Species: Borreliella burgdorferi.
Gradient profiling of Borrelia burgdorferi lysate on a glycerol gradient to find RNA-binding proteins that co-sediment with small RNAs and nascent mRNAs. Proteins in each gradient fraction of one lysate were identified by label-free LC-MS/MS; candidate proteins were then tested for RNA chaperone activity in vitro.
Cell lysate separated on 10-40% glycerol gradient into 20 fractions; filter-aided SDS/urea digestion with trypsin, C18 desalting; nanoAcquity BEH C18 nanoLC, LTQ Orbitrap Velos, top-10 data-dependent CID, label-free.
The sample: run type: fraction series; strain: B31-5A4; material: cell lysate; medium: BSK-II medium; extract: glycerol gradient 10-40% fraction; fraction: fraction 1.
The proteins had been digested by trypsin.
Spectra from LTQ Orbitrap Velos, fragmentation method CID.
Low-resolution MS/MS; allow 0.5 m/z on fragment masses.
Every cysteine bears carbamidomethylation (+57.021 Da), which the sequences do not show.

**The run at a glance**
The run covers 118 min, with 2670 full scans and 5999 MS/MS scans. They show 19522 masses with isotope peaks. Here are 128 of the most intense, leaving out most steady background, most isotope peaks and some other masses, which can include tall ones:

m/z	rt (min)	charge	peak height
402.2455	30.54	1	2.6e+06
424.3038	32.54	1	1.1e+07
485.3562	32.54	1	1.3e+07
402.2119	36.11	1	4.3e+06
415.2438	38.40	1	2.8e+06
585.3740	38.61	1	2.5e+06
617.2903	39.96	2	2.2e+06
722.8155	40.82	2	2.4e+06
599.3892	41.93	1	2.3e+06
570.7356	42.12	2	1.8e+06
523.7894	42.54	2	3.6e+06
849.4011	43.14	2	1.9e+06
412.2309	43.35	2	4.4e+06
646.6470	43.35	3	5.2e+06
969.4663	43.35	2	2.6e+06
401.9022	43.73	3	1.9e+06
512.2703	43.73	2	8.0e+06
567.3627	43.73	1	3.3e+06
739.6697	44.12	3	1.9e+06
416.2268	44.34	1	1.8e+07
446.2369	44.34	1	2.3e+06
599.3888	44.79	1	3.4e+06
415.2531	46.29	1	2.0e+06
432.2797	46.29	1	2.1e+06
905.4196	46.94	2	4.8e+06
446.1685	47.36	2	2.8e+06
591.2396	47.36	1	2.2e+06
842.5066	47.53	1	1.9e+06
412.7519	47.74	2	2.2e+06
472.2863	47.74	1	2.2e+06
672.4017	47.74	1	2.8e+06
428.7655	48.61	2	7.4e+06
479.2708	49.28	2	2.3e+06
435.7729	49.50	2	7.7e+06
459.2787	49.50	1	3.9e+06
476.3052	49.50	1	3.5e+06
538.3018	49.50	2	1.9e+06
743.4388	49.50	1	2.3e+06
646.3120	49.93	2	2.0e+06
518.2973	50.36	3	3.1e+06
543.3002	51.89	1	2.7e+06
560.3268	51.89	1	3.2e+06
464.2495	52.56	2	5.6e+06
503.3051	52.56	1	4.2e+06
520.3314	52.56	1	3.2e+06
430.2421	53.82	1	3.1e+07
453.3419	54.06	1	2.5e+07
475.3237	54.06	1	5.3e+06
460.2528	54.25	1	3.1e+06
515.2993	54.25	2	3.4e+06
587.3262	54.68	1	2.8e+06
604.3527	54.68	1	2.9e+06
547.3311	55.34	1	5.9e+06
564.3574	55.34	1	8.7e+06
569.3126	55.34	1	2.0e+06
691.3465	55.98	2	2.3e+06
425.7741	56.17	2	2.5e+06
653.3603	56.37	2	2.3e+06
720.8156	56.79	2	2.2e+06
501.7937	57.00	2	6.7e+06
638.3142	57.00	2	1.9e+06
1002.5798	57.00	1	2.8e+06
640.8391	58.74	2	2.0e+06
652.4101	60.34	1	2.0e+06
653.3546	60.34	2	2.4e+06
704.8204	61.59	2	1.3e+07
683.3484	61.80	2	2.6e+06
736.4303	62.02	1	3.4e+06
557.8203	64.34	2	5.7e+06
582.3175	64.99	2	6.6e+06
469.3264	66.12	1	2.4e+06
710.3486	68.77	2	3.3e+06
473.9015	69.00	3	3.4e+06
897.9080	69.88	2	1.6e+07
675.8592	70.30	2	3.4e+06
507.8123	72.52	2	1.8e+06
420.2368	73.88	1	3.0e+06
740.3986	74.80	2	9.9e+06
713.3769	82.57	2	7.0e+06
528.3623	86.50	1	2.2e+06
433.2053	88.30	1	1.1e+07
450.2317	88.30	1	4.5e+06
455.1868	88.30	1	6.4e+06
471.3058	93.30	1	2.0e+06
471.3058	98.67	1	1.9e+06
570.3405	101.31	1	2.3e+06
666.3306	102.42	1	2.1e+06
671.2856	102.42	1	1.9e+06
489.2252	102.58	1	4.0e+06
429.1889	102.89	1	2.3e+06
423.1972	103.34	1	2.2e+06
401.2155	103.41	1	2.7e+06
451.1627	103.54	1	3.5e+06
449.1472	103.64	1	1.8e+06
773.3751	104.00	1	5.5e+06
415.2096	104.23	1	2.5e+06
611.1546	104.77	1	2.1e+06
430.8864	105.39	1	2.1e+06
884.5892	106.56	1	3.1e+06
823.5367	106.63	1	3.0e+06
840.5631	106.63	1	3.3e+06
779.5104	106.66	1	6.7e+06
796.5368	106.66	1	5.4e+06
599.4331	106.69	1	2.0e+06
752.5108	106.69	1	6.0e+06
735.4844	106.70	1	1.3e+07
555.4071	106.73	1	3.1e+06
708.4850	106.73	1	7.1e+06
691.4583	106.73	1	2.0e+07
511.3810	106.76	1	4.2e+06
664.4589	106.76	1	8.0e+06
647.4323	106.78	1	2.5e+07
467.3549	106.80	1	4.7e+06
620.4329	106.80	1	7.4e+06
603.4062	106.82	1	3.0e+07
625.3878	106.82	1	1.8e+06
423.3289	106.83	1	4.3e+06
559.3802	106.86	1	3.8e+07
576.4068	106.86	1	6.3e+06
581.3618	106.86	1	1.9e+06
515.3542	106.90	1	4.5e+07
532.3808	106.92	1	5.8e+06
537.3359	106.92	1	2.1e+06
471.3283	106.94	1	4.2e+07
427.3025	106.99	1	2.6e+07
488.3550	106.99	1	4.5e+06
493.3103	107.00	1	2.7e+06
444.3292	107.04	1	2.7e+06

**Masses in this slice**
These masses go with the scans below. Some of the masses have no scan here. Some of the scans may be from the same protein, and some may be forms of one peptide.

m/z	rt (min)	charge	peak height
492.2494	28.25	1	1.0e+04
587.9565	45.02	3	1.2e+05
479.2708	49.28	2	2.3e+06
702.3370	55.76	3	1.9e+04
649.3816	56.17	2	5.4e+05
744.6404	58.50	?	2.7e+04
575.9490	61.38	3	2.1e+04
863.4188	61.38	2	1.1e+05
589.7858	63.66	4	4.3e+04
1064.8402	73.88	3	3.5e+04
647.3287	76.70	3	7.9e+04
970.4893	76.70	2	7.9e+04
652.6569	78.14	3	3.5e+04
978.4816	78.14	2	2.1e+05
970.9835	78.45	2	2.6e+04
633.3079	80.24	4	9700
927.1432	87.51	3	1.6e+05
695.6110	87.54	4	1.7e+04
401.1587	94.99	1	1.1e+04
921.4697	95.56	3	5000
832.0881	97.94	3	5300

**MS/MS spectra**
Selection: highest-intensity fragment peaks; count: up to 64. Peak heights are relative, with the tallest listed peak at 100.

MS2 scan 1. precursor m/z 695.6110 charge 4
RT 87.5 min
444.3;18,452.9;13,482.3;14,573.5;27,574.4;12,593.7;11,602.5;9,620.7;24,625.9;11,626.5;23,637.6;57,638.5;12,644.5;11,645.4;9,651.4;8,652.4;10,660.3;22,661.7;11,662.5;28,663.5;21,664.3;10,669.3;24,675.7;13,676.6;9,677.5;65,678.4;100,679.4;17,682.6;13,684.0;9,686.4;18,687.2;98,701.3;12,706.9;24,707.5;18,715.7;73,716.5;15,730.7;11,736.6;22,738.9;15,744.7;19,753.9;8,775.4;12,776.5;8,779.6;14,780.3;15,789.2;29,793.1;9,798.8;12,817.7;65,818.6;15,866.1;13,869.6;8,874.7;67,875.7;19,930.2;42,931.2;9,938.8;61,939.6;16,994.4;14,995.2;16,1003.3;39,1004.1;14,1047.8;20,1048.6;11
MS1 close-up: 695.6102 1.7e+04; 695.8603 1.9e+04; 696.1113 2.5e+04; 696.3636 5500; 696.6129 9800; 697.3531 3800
Suggested sequence: QSVAYILEQNGFGVSEAKDGLEGVLR
Assignment confidence: 99%
Peak assignments:
444.3: y4
573.5: y5
574.4: y5 13C
637.6: y12(2+)
644.5: b6-H2O
662.5: b6
686.4: y6
687.2: y13(2+)
715.7: y14(2+)
775.4: b7
776.5: b7 13C
789.2: y15(2+)
817.7: y16(2+)
874.7: y17(2+)
938.8: y18(2+)
1003.3: y19(2+)
1047.8: b20(2+)

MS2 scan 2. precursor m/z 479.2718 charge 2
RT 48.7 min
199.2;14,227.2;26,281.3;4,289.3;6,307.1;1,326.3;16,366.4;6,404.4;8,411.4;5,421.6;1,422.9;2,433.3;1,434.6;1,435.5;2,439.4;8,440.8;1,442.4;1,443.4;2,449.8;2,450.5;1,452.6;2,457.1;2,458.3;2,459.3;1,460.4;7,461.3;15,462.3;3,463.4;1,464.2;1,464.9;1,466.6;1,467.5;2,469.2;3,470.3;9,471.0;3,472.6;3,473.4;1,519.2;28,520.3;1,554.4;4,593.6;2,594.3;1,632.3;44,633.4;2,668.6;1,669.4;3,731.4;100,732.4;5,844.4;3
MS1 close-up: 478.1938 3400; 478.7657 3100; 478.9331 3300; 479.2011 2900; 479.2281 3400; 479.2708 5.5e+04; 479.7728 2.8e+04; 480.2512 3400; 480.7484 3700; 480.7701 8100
Suggested sequence: ILVIDDNR
Assignment confidence: 99%
Peak assignments:
199.2: a2
227.2: b2
289.3: y2
326.3: b3
366.4: y6(2+)
404.4: y3
411.4: a4
439.4: b4
470.3: p-H2O(2+)
519.2: y4
520.3: y4 13C
554.4: b5
632.3: y5
633.4: y5 13C
669.4: b6
731.4: y6
732.4: y6 13C
844.4: y7

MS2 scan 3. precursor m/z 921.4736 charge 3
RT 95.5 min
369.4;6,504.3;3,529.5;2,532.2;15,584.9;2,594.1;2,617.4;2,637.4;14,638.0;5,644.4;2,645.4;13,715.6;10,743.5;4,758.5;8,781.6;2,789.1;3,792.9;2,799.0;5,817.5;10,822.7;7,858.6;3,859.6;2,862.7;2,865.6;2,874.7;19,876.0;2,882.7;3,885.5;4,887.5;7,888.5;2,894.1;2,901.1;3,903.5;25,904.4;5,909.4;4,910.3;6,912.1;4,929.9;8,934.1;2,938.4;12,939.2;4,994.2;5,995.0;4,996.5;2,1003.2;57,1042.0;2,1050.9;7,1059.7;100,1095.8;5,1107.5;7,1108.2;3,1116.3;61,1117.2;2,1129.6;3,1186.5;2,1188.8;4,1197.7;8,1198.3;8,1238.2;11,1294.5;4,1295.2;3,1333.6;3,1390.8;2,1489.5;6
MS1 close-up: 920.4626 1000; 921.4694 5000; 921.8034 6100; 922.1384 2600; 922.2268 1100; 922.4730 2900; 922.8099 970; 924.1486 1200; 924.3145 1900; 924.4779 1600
Against scan 1, this peptide measures about 17.02 Da lighter. The peaks in common include that scan's y12(2+), y14(2+), y16(2+), y17(2+), y18(2+) and y19(2+). Moved by the same mass: scan 1's b6 to 645.4, b7 to 758.5.
Suggested sequence: [-17.0265]-QSVAYILEQNGFGVSEAKDGLEGVLR
Assignment confidence: 99%
Peak assignments:
504.3: a5
529.5: y10(2+)
532.2: b5
637.4: y12(2+)
645.4: b6
715.6: y14(2+)
743.5: y7
758.5: b7
817.5: y16(2+)
858.6: y8
859.6: y8 13C
874.7: y17(2+)
887.5: b8
888.5: b8 13C
929.9: y18-H2O(2+) or y18-NH3(2+)
938.4: y18(2+)
1003.2: y19(2+)
1059.7: y20(2+)
1095.8: b21(2+)
1116.3: y21(2+)
1129.6: b10
1197.7: y22(2+)
1238.2: b24(2+)
1333.6: b12
1390.8: b13

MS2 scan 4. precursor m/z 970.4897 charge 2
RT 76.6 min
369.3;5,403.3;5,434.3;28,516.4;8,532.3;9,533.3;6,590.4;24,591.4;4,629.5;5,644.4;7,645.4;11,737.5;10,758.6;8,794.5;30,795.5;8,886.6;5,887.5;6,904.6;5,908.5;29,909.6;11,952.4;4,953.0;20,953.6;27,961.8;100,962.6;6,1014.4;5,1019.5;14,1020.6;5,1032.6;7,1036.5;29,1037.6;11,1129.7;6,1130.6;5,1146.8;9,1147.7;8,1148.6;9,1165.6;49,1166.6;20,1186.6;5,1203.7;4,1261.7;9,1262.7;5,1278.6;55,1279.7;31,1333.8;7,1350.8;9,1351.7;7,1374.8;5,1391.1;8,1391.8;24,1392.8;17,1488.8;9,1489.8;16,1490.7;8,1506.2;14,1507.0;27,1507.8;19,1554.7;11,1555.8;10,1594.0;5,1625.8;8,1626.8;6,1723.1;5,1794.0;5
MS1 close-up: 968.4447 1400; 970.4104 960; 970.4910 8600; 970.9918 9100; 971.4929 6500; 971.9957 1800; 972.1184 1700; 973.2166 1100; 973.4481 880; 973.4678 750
Suggested sequence: QSVAYILEQNGFGVSEAK
Assignment confidence: 99%
Peak assignments:
369.3: b4-NH3
434.3: y4
516.4: y5-NH3
532.3: b5-NH3
533.3: y5
590.4: y6
591.4: y6 13C
644.4: b6-H2O
645.4: b6-NH3
737.5: y7
758.6: b7-NH3
794.5: y8
795.5: y8 13C
886.6: b8-H2O
887.5: b8-NH3
904.6: b8
908.5: y9
909.6: y9 13C
961.8: p-H2O(2+)
1019.5: y10-NH3
1020.6: y10-NH3 13C
1032.6: b9
1036.5: y10
1037.6: y10 13C
1129.7: b10-NH3
1130.6: b10-NH3 13C
1146.8: b10
1148.6: y11-NH3
1165.6: y11
1166.6: y11 13C
1186.6: b11-NH3
1203.7: b11
1261.7: y12-NH3
1262.7: y12-NH3 13C
1278.6: y12
1279.7: y12 13C
1333.8: b12-NH3
1350.8: b12
1351.7: b12 13C
1374.8: y13-NH3
1391.8: y13
1392.8: y13 13C
1488.8: b14-H2O
1489.8: b14-NH3
1490.7: b14-NH3 13C
1507.0: b14
1507.8: b14 13C
1554.7: y14
1555.8: y14 13C
1594.0: b15
1625.8: y15
1626.8: y15 13C
1723.1: b16

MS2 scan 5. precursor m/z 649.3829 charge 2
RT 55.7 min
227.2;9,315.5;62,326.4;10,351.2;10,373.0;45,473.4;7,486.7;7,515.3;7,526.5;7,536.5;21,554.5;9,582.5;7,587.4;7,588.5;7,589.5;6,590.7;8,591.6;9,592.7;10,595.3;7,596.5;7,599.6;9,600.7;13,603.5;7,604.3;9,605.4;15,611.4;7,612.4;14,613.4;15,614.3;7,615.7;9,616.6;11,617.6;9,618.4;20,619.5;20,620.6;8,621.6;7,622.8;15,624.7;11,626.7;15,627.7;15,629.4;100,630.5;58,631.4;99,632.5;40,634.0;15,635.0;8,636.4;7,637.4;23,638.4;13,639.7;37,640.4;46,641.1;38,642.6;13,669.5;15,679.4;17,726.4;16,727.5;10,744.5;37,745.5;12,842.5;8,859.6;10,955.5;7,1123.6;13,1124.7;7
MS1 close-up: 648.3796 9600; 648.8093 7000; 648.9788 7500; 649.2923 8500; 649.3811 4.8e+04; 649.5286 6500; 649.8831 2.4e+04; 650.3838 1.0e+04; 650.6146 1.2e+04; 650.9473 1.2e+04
Relative to scan 2, this peptide measures about 340.22 Da heavier. Recurring here: scan 2's b2, b3, b5 and b6. Moved by the same mass: that scan's y2 to 629.4 (y5 here), y3 to 744.5 (y6 here), y4 to 859.6 (y7 here).
Suggested sequence: ILVIDDNRAIR
Assignment confidence: 99%
Peak assignments:
227.2: b2
315.5: y5(2+)
326.4: b3
373.0: y6(2+)
515.3: y4
526.5: a5
536.5: b5-H2O or y9(2+)
554.5: b5
611.4: y5-H2O
612.4: y5-NH3
629.4: y5
640.4: p-H2O(2+)
669.5: b6
726.4: y6-H2O
744.5: y6
745.5: y6 13C
842.5: y7-NH3
859.6: y7
955.5: y8-NH3
1123.6: b10
1124.7: b10 13C

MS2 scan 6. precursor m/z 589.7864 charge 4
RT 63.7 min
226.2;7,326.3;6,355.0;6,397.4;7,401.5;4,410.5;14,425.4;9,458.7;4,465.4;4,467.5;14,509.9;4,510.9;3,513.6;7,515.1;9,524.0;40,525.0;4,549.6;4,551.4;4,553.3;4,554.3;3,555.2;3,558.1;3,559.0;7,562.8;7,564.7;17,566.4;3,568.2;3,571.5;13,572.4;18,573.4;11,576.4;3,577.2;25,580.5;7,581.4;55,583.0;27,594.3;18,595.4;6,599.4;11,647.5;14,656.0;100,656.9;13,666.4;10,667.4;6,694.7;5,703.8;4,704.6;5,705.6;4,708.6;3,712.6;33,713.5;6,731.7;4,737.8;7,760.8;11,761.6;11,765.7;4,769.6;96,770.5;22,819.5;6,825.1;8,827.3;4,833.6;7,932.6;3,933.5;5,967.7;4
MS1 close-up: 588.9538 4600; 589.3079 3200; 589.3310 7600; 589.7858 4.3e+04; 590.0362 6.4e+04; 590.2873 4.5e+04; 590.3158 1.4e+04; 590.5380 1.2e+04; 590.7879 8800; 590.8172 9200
Suggested sequence: HLVDEPQNLIKQN[+0.9840]CDQFEK
Assignment confidence: 40%
Competing matches: HLVDEPQNLIKQ[+0.9840]NCDQFEK, 30%; HLVDEPQNLIKQNCDQ[+0.9840]FEK, 20%
Too few site-determining ions to place the modification firmly.
Peak assignments under the best match:
410.5: b7(2+)
465.4: b4
467.5: b8(2+)
515.1: b9-H2O(2+)
524.0: b9(2+)
551.4: y4
564.7: b14(3+)
571.5: b10-H2O(2+)
580.5: b10(2+)
594.3: b5
595.4: b5 13C
599.4: y9(2+)
656.0: y10(2+)
666.4: y5
667.4: y5 13C
708.6: b12(2+)
712.6: y11(2+)
769.6: y12(2+)
819.5: b7
833.6: y13(2+)
933.5: b8
967.7: b16(2+)

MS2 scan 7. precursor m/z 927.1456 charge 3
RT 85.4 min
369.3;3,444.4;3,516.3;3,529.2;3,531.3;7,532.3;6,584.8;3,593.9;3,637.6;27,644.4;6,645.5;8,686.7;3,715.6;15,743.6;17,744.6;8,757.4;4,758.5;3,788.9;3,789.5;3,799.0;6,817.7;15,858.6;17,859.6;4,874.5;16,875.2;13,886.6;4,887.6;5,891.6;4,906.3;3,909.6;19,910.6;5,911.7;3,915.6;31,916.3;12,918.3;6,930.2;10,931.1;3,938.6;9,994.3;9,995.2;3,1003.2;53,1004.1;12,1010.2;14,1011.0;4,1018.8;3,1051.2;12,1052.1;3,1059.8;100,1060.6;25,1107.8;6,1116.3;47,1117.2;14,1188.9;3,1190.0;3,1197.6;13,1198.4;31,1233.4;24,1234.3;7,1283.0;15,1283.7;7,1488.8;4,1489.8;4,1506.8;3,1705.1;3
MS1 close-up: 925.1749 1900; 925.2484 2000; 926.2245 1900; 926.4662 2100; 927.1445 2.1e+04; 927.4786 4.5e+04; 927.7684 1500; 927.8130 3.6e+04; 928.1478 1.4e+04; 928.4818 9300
The same neutral mass as scan 1, in a different charge state, but 2 min earlier. Shared peaks include scan 1's y4, y12(2+), y14(2+), y16(2+), y17(2+), y18(2+) and y19(2+).
Suggested sequence: QSVAYILEQNGFGVSEAKDGLEGVLR
Assignment confidence: 99%
Peak assignments:
444.4: y4
531.3: b5-H2O
593.9: y11(2+)
637.6: y12(2+)
644.4: b6-H2O
645.5: b6-NH3
715.6: y14(2+)
743.6: y7
744.6: y7 13C
757.4: b7-H2O
817.7: y16(2+)
858.6: y8
859.6: y8 13C
874.5: y17(2+)
887.6: b8-NH3
938.6: y18(2+)
994.3: y19-H2O(2+) or y19-NH3(2+)
1003.2: y19(2+)
1010.2: b19-H2O(2+)
1059.8: y20(2+)
1116.3: y21(2+)
1197.6: y22(2+) or b23(2+)
1233.4: y23(2+)
1283.0: y24(2+)
1488.8: b14-H2O
1489.8: b14-H2O 13C
1506.8: b14

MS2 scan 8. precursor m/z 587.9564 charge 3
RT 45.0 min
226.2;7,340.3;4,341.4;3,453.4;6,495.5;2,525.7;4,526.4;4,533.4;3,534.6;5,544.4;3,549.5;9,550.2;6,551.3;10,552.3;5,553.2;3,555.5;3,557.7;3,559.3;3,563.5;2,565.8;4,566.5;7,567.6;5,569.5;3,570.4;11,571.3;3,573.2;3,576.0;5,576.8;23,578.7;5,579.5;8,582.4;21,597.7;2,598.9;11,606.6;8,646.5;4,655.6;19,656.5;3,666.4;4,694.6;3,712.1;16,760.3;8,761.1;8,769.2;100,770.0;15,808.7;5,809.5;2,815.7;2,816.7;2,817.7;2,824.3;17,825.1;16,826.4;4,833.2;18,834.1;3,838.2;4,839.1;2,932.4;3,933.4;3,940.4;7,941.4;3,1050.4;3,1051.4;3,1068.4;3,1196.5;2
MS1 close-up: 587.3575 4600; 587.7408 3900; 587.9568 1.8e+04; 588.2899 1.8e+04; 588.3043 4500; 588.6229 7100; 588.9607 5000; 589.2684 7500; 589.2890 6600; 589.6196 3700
Suggested sequence: PQNLIKQNCDQFEK
Assignment confidence: 99%
Peak assignments:
226.2: b2
340.3: b3
453.4: b4
533.4: y4-H2O
551.3: y4
552.3: y4 13C
566.5: b5
582.4: p-H2O(3+)
598.9: y9(2+)
606.6: b10(2+)
655.6: y10(2+)
666.4: y5
694.6: b6
712.1: y11(2+)
760.3: y12-H2O(2+) or y12-NH3(2+)
769.2: y12(2+)
824.3: y13-H2O(2+) or y13-NH3(2+)
826.4: y6
833.2: y13(2+)
940.4: y7
941.4: y7 13C

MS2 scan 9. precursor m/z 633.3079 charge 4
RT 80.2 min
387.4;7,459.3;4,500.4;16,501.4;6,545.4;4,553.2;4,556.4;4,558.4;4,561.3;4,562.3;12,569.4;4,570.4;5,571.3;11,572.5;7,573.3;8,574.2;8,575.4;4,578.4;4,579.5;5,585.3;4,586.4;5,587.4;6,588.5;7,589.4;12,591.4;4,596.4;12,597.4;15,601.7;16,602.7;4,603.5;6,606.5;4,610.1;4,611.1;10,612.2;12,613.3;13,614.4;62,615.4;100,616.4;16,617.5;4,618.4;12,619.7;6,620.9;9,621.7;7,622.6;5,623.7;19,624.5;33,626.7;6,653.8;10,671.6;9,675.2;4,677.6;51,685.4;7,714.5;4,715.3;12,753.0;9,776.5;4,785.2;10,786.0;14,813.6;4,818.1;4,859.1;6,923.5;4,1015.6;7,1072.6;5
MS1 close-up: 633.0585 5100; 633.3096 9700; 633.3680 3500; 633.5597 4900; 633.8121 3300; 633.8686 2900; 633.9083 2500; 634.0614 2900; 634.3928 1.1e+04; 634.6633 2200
Suggested sequence: QNCDQFEKLGEYGFQNALIVR picked at isotope +1
Assignment confidence: 55%
Competing matches: QNCDQFEKLGEYGFQ[+0.9840]NALIVR, 15%; Q[+0.9840]NCDQFEKLGEYGFQNALIVR, 5%; QN[+0.9840]CDQFEKLGEYGFQNALIVR, 5%; anything else, 20%
Peak assignments under the best match:
387.4: y3
500.4: y4
501.4: y4 13C
571.3: y5
601.7: b10-H2O(2+)
611.1: b10(2+)
671.6: y17(3+)
685.4: y6
785.2: b13(2+)
813.6: y7
859.1: b14(2+)
1015.6: b17(2+)

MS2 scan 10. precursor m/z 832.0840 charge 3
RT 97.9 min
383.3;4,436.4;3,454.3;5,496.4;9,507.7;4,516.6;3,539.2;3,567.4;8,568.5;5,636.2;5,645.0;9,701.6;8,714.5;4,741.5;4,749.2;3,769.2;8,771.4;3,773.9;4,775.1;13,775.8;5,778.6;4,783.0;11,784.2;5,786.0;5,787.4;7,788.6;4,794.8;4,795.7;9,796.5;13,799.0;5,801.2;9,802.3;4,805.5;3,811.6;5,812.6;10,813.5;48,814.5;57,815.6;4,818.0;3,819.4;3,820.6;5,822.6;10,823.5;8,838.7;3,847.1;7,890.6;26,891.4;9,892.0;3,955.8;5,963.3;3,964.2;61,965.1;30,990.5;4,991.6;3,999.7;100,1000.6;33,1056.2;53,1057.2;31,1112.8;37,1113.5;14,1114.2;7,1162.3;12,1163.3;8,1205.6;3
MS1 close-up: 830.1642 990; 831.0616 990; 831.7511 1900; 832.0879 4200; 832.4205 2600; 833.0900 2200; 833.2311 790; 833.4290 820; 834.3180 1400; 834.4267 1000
Suggested sequence: GLVLIAFSQYLQQ[+0.9840]CPFDEHVK picked at isotope +1
Assignment confidence: 40%
Competing matches: GLVLIAFSQYLQ[+0.9840]QCPFDEHVK picked at isotope +1, 40%; anything else, 20%
Peak assignments under the best match:
496.4: b5
567.4: b6
645.0: y10(2+)
701.6: y11(2+)
714.5: b7
769.2: y19-H2O(3+)
775.1: y19(3+)
783.0: y12(2+)
847.1: y13(2+)
890.6: y14(2+)
964.2: y15(2+)
999.7: y16(2+)
1056.2: y17(2+) or b18(2+)
1112.8: y18(2+)
1162.3: y19(2+)
1205.6: b11

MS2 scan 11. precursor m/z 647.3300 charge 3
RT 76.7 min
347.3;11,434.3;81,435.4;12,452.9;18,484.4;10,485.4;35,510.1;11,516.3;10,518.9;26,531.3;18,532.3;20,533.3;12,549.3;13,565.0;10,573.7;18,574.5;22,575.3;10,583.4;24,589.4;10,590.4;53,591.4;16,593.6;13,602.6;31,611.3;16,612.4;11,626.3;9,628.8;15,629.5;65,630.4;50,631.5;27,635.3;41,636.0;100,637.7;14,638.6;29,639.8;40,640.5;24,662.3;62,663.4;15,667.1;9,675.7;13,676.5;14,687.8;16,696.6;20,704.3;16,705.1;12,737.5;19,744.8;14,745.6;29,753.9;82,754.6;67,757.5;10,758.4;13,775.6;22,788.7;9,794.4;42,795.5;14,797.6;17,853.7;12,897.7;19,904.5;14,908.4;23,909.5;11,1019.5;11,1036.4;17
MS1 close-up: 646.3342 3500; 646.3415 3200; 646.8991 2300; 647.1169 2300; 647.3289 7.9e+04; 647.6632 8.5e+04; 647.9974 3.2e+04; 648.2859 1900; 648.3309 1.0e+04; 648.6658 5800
The same neutral mass as scan 4, in a different charge state and at about the same time. The peaks in common include that scan's b8, y4, y5, y6, y7, y8 and y9.
Suggested sequence: QSVAYILEQNGFGVSEAK
Assignment confidence: 99%
Peak assignments:
347.3: y3
434.3: y4
435.4: y4 13C
516.3: y5-NH3
518.9: y10(2+)
531.3: b5-H2O
532.3: b5-NH3
533.3: y5
549.3: b5
565.0: b10-H2O(2+)
583.4: y11(2+)
590.4: y6
591.4: y6 13C
602.6: b11(2+)
639.8: y12(2+)
662.3: b6
663.4: b6 13C
696.6: y13(2+)
704.3: b13(2+)
737.5: y7
753.9: b14(2+)
757.5: b7-H2O
758.4: b7-NH3
775.6: b7
794.4: y8
795.5: y8 13C
797.6: b15(2+)
897.7: b17(2+) or y17-H2O(2+)
904.5: b8
908.4: y9
909.5: y9 13C

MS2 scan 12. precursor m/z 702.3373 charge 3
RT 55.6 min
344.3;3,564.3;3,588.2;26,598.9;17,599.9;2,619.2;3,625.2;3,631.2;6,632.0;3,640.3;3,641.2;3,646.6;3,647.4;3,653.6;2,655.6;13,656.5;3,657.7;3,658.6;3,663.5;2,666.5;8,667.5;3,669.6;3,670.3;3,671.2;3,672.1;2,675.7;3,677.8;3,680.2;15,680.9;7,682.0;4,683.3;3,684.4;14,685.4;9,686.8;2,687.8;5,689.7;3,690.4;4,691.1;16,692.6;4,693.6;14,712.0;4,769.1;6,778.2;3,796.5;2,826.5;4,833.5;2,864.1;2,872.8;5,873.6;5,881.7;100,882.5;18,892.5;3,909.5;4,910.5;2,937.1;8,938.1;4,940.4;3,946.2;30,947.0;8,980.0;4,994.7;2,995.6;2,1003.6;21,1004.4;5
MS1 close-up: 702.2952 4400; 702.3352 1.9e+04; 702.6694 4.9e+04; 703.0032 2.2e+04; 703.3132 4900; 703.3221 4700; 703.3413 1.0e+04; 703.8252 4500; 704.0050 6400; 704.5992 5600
Relative to scan 8, the neutral mass is about 343.14 Da heavier. The peaks in common include scan 8's y5, y6, y7, y9(2+) and y10(2+). Moved by the same mass: that scan's b3 to 683.3 (b6 here), b4 to 796.5 (b7 here), b5 to 909.5 (b8 here).
Suggested sequence: VDEPQNLIKQNCDQFEK
Assignment confidence: 99%
Peak assignments:
344.3: b3
588.2: y14(3+)
598.9: y9(2+)
655.6: y10(2+)
666.5: y5
667.5: y5 13C
683.3: b6
796.5: b7
826.5: y6
881.7: y14(2+)
909.5: b8
910.5: b8 13C
937.1: y15-H2O(2+)
940.4: y7
946.2: y15(2+)
1003.6: y16(2+)

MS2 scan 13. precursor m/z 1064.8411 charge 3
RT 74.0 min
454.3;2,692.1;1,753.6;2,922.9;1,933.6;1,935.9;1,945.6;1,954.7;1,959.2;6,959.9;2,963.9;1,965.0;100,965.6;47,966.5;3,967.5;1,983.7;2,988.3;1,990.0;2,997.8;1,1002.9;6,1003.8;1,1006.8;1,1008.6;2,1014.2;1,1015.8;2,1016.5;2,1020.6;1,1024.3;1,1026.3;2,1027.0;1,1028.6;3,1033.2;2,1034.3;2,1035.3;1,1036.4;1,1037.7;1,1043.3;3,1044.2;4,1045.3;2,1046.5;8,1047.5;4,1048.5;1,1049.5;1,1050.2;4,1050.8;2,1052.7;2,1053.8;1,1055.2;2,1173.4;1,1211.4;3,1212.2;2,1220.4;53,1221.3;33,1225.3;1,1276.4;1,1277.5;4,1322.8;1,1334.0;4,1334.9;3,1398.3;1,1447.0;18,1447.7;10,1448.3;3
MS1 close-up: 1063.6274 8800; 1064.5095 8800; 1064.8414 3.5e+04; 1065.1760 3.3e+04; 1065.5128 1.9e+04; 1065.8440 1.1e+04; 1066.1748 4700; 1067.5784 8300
Suggested sequence: DAIPENLPPLTADFAEDKDVCKNYQEAK picked at isotope +1
Assignment confidence: 35%
Competing matches: DAIPEN[+0.9840]LPPLTADFAEDKDVCKNYQEAK, 20%; DAIPENLPPLTADFAEDKDVCKN[+0.9840]YQEAK, 10%; DAIPENLPPLTADFAEDKDVCKNYQ[+0.9840]EAK, 10%; anything else, 25%
Peak assignments under the best match:
965.0: y25(3+)
1220.4: y21(2+)
1277.5: b23(2+)
1334.0: y23(2+)
1447.0: y25(2+)

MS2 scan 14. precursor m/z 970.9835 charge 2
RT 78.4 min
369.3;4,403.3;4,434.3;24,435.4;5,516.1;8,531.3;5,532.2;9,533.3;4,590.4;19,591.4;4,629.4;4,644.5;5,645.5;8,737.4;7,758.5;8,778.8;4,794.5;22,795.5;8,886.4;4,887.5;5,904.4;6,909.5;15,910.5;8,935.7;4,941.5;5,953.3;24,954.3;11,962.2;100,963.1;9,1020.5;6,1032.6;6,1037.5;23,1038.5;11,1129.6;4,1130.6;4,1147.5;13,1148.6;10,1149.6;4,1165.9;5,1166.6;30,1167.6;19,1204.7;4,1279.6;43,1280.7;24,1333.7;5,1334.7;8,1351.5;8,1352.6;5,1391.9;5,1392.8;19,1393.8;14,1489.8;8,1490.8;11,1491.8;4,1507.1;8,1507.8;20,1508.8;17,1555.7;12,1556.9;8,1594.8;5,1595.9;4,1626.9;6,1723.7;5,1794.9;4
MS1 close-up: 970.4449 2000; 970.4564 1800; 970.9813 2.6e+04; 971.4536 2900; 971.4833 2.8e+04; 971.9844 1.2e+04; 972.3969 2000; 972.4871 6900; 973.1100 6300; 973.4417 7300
Compared with scan 11, this peptide measures about 0.98 Da heavier. Shared peaks include scan 11's b8, y4, y6, y7 and y8.
Suggested sequence: QSVAYILEQN[+0.9840]GFGVSEAK
Assignment confidence: 99%
Peak assignments:
369.3: b4-NH3
434.3: y4
435.4: y4 13C
531.3: b5-H2O
532.2: b5-NH3
590.4: y6
591.4: y6 13C
644.5: b6-H2O
645.5: b6-NH3
737.4: y7
758.5: b7-NH3
794.5: y8
795.5: y8 13C
886.4: b8-H2O
887.5: b8-NH3
904.4: b8
909.5: y9
910.5: y9 13C
962.2: p-H2O(2+)
1020.5: y10-NH3
1032.6: b9
1037.5: y10
1038.5: y10 13C
1129.6: b10-H2O
1147.5: b10
1166.6: y11
1167.6: y11 13C
1204.7: b11
1279.6: y12
1280.7: y12 13C
1333.7: b12-H2O
1334.7: b12-NH3
1392.8: y13
1393.8: y13 13C
1489.8: b14-H2O
1490.8: b14-NH3
1491.8: b14-NH3 13C
1507.8: b14
1508.8: b14 13C
1555.7: y14
1556.9: y14 13C
1594.8: b15
1595.9: b15 13C
1626.9: y15

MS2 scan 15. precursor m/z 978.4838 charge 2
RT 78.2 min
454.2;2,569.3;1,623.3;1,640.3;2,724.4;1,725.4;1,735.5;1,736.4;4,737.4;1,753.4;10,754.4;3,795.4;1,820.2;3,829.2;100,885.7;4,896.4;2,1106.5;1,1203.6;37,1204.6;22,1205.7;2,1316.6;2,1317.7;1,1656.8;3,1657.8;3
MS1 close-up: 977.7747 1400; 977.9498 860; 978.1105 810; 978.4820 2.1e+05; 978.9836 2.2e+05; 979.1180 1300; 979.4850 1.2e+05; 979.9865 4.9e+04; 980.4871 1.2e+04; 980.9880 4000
Suggested sequence: DAIPENLPPLTADFAEDK
Assignment confidence: 90%
Peak assignments:
623.3: b6-NH3
640.3: b6
724.4: y6
736.4: b7-NH3
737.4: b7-NH3 13C
753.4: b7
754.4: b7 13C
795.4: y7
829.2: y15(2+)
885.7: y16(2+)
896.4: y8
1203.6: y11
1204.6: y11 13C
1656.8: y15
1657.8: y15 13C

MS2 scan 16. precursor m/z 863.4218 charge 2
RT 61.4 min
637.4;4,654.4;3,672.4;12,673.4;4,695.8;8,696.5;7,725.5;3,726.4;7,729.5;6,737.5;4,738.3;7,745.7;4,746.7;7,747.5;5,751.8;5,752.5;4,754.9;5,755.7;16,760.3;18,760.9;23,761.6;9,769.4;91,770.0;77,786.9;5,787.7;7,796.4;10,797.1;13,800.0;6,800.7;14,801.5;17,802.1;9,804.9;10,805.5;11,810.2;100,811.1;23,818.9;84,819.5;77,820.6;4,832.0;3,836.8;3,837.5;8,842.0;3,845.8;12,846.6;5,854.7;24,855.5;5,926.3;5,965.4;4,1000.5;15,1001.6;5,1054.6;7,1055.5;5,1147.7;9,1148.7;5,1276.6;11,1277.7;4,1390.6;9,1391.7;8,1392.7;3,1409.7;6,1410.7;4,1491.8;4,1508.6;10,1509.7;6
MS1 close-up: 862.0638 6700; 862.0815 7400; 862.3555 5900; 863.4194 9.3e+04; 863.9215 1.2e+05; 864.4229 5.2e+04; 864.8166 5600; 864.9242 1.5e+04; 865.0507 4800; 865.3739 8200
Suggested sequence: ATEEQLKTVM[+15.9949]ENFVA
Assignment confidence: 99%
Peak assignments:
654.4: b6-H2O
672.4: b6
673.4: b6 13C
726.4: y6
769.4: b13(2+)
800.7: b7
818.9: b14(2+) or y14-H2O(2+)
854.7: p-H2O(2+)
926.3: y8
1000.5: b9
1001.6: b9 13C
1054.6: y9
1055.5: y9 13C
1147.7: b10
1148.7: b10 13C
1276.6: b11
1390.6: b12
1391.7: b12 13C

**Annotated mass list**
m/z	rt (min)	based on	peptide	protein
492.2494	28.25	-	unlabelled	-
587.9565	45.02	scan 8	PQNLIKQNCDQFEK	ALB of Bos taurus, a contaminant
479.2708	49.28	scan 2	ILVIDDNR	Chemotaxis response regulator (O51517)
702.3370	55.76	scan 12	VDEPQNLIKQNCDQFEK	ALB of Bos taurus, a contaminant
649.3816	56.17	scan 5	ILVIDDNRAIR	Chemotaxis response regulator (O51517)
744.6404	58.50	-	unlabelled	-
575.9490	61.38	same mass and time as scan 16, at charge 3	ATEEQLKTVM[+15.9949]ENFVA	ALB of Bos taurus, a contaminant
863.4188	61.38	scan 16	ATEEQLKTVM[+15.9949]ENFVA	ALB of Bos taurus, a contaminant
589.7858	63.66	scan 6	HLVDEPQNLIKQN[+0.9840]CDQFEK (site uncertain)	ALB of Bos taurus, a contaminant
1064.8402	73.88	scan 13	DAIPENLPPLTADFAEDKDVCKNYQEAK picked at isotope +1 (only a guess)	ALB of Bos taurus, a contaminant, if the peptide is right
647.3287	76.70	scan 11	QSVAYILEQNGFGVSEAK	Chemotaxis response regulator (O51517)
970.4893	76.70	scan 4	QSVAYILEQNGFGVSEAK	Chemotaxis response regulator (O51517)
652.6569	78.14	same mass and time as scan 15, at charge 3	DAIPENLPPLTADFAEDK	ALB of Bos taurus, a contaminant
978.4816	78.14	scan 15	DAIPENLPPLTADFAEDK	ALB of Bos taurus, a contaminant
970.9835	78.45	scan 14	QSVAYILEQN[+0.9840]GFGVSEAK	Chemotaxis response regulator (O51517)
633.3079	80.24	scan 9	QNCDQFEKLGEYGFQNALIVR picked at isotope +1 (uncertain)	ALB of Bos taurus, a contaminant, if the peptide is right
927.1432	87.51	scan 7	QSVAYILEQNGFGVSEAKDGLEGVLR	Chemotaxis response regulator (O51517)
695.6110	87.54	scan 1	QSVAYILEQNGFGVSEAKDGLEGVLR	Chemotaxis response regulator (O51517)
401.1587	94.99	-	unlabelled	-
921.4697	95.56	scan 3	[-17.0265]-QSVAYILEQNGFGVSEAKDGLEGVLR	Chemotaxis response regulator (O51517)
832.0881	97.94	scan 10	GLVLIAFSQYLQQ[+0.9840]CPFDEHVK picked at isotope +1 (only a guess)	ALB of Bos taurus, a contaminant, if the peptide is right

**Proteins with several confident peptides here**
- Scans 1, 2, 3, 4, 5, 7, 11 and 14: 4 peptides of Chemotaxis response regulator (BB_0570, O51517). These scans cover residues 5-41 of its 124 residues.
- Scans 6, 8, 12, 15 and 16: 5 peptides of Albumin (ALB, P02769, Bos taurus), a common contaminant. These scans cover residues 319-336, 402-420 and 562-576 of its 607 residues. Scans 9, 10 and 13 may belong here too.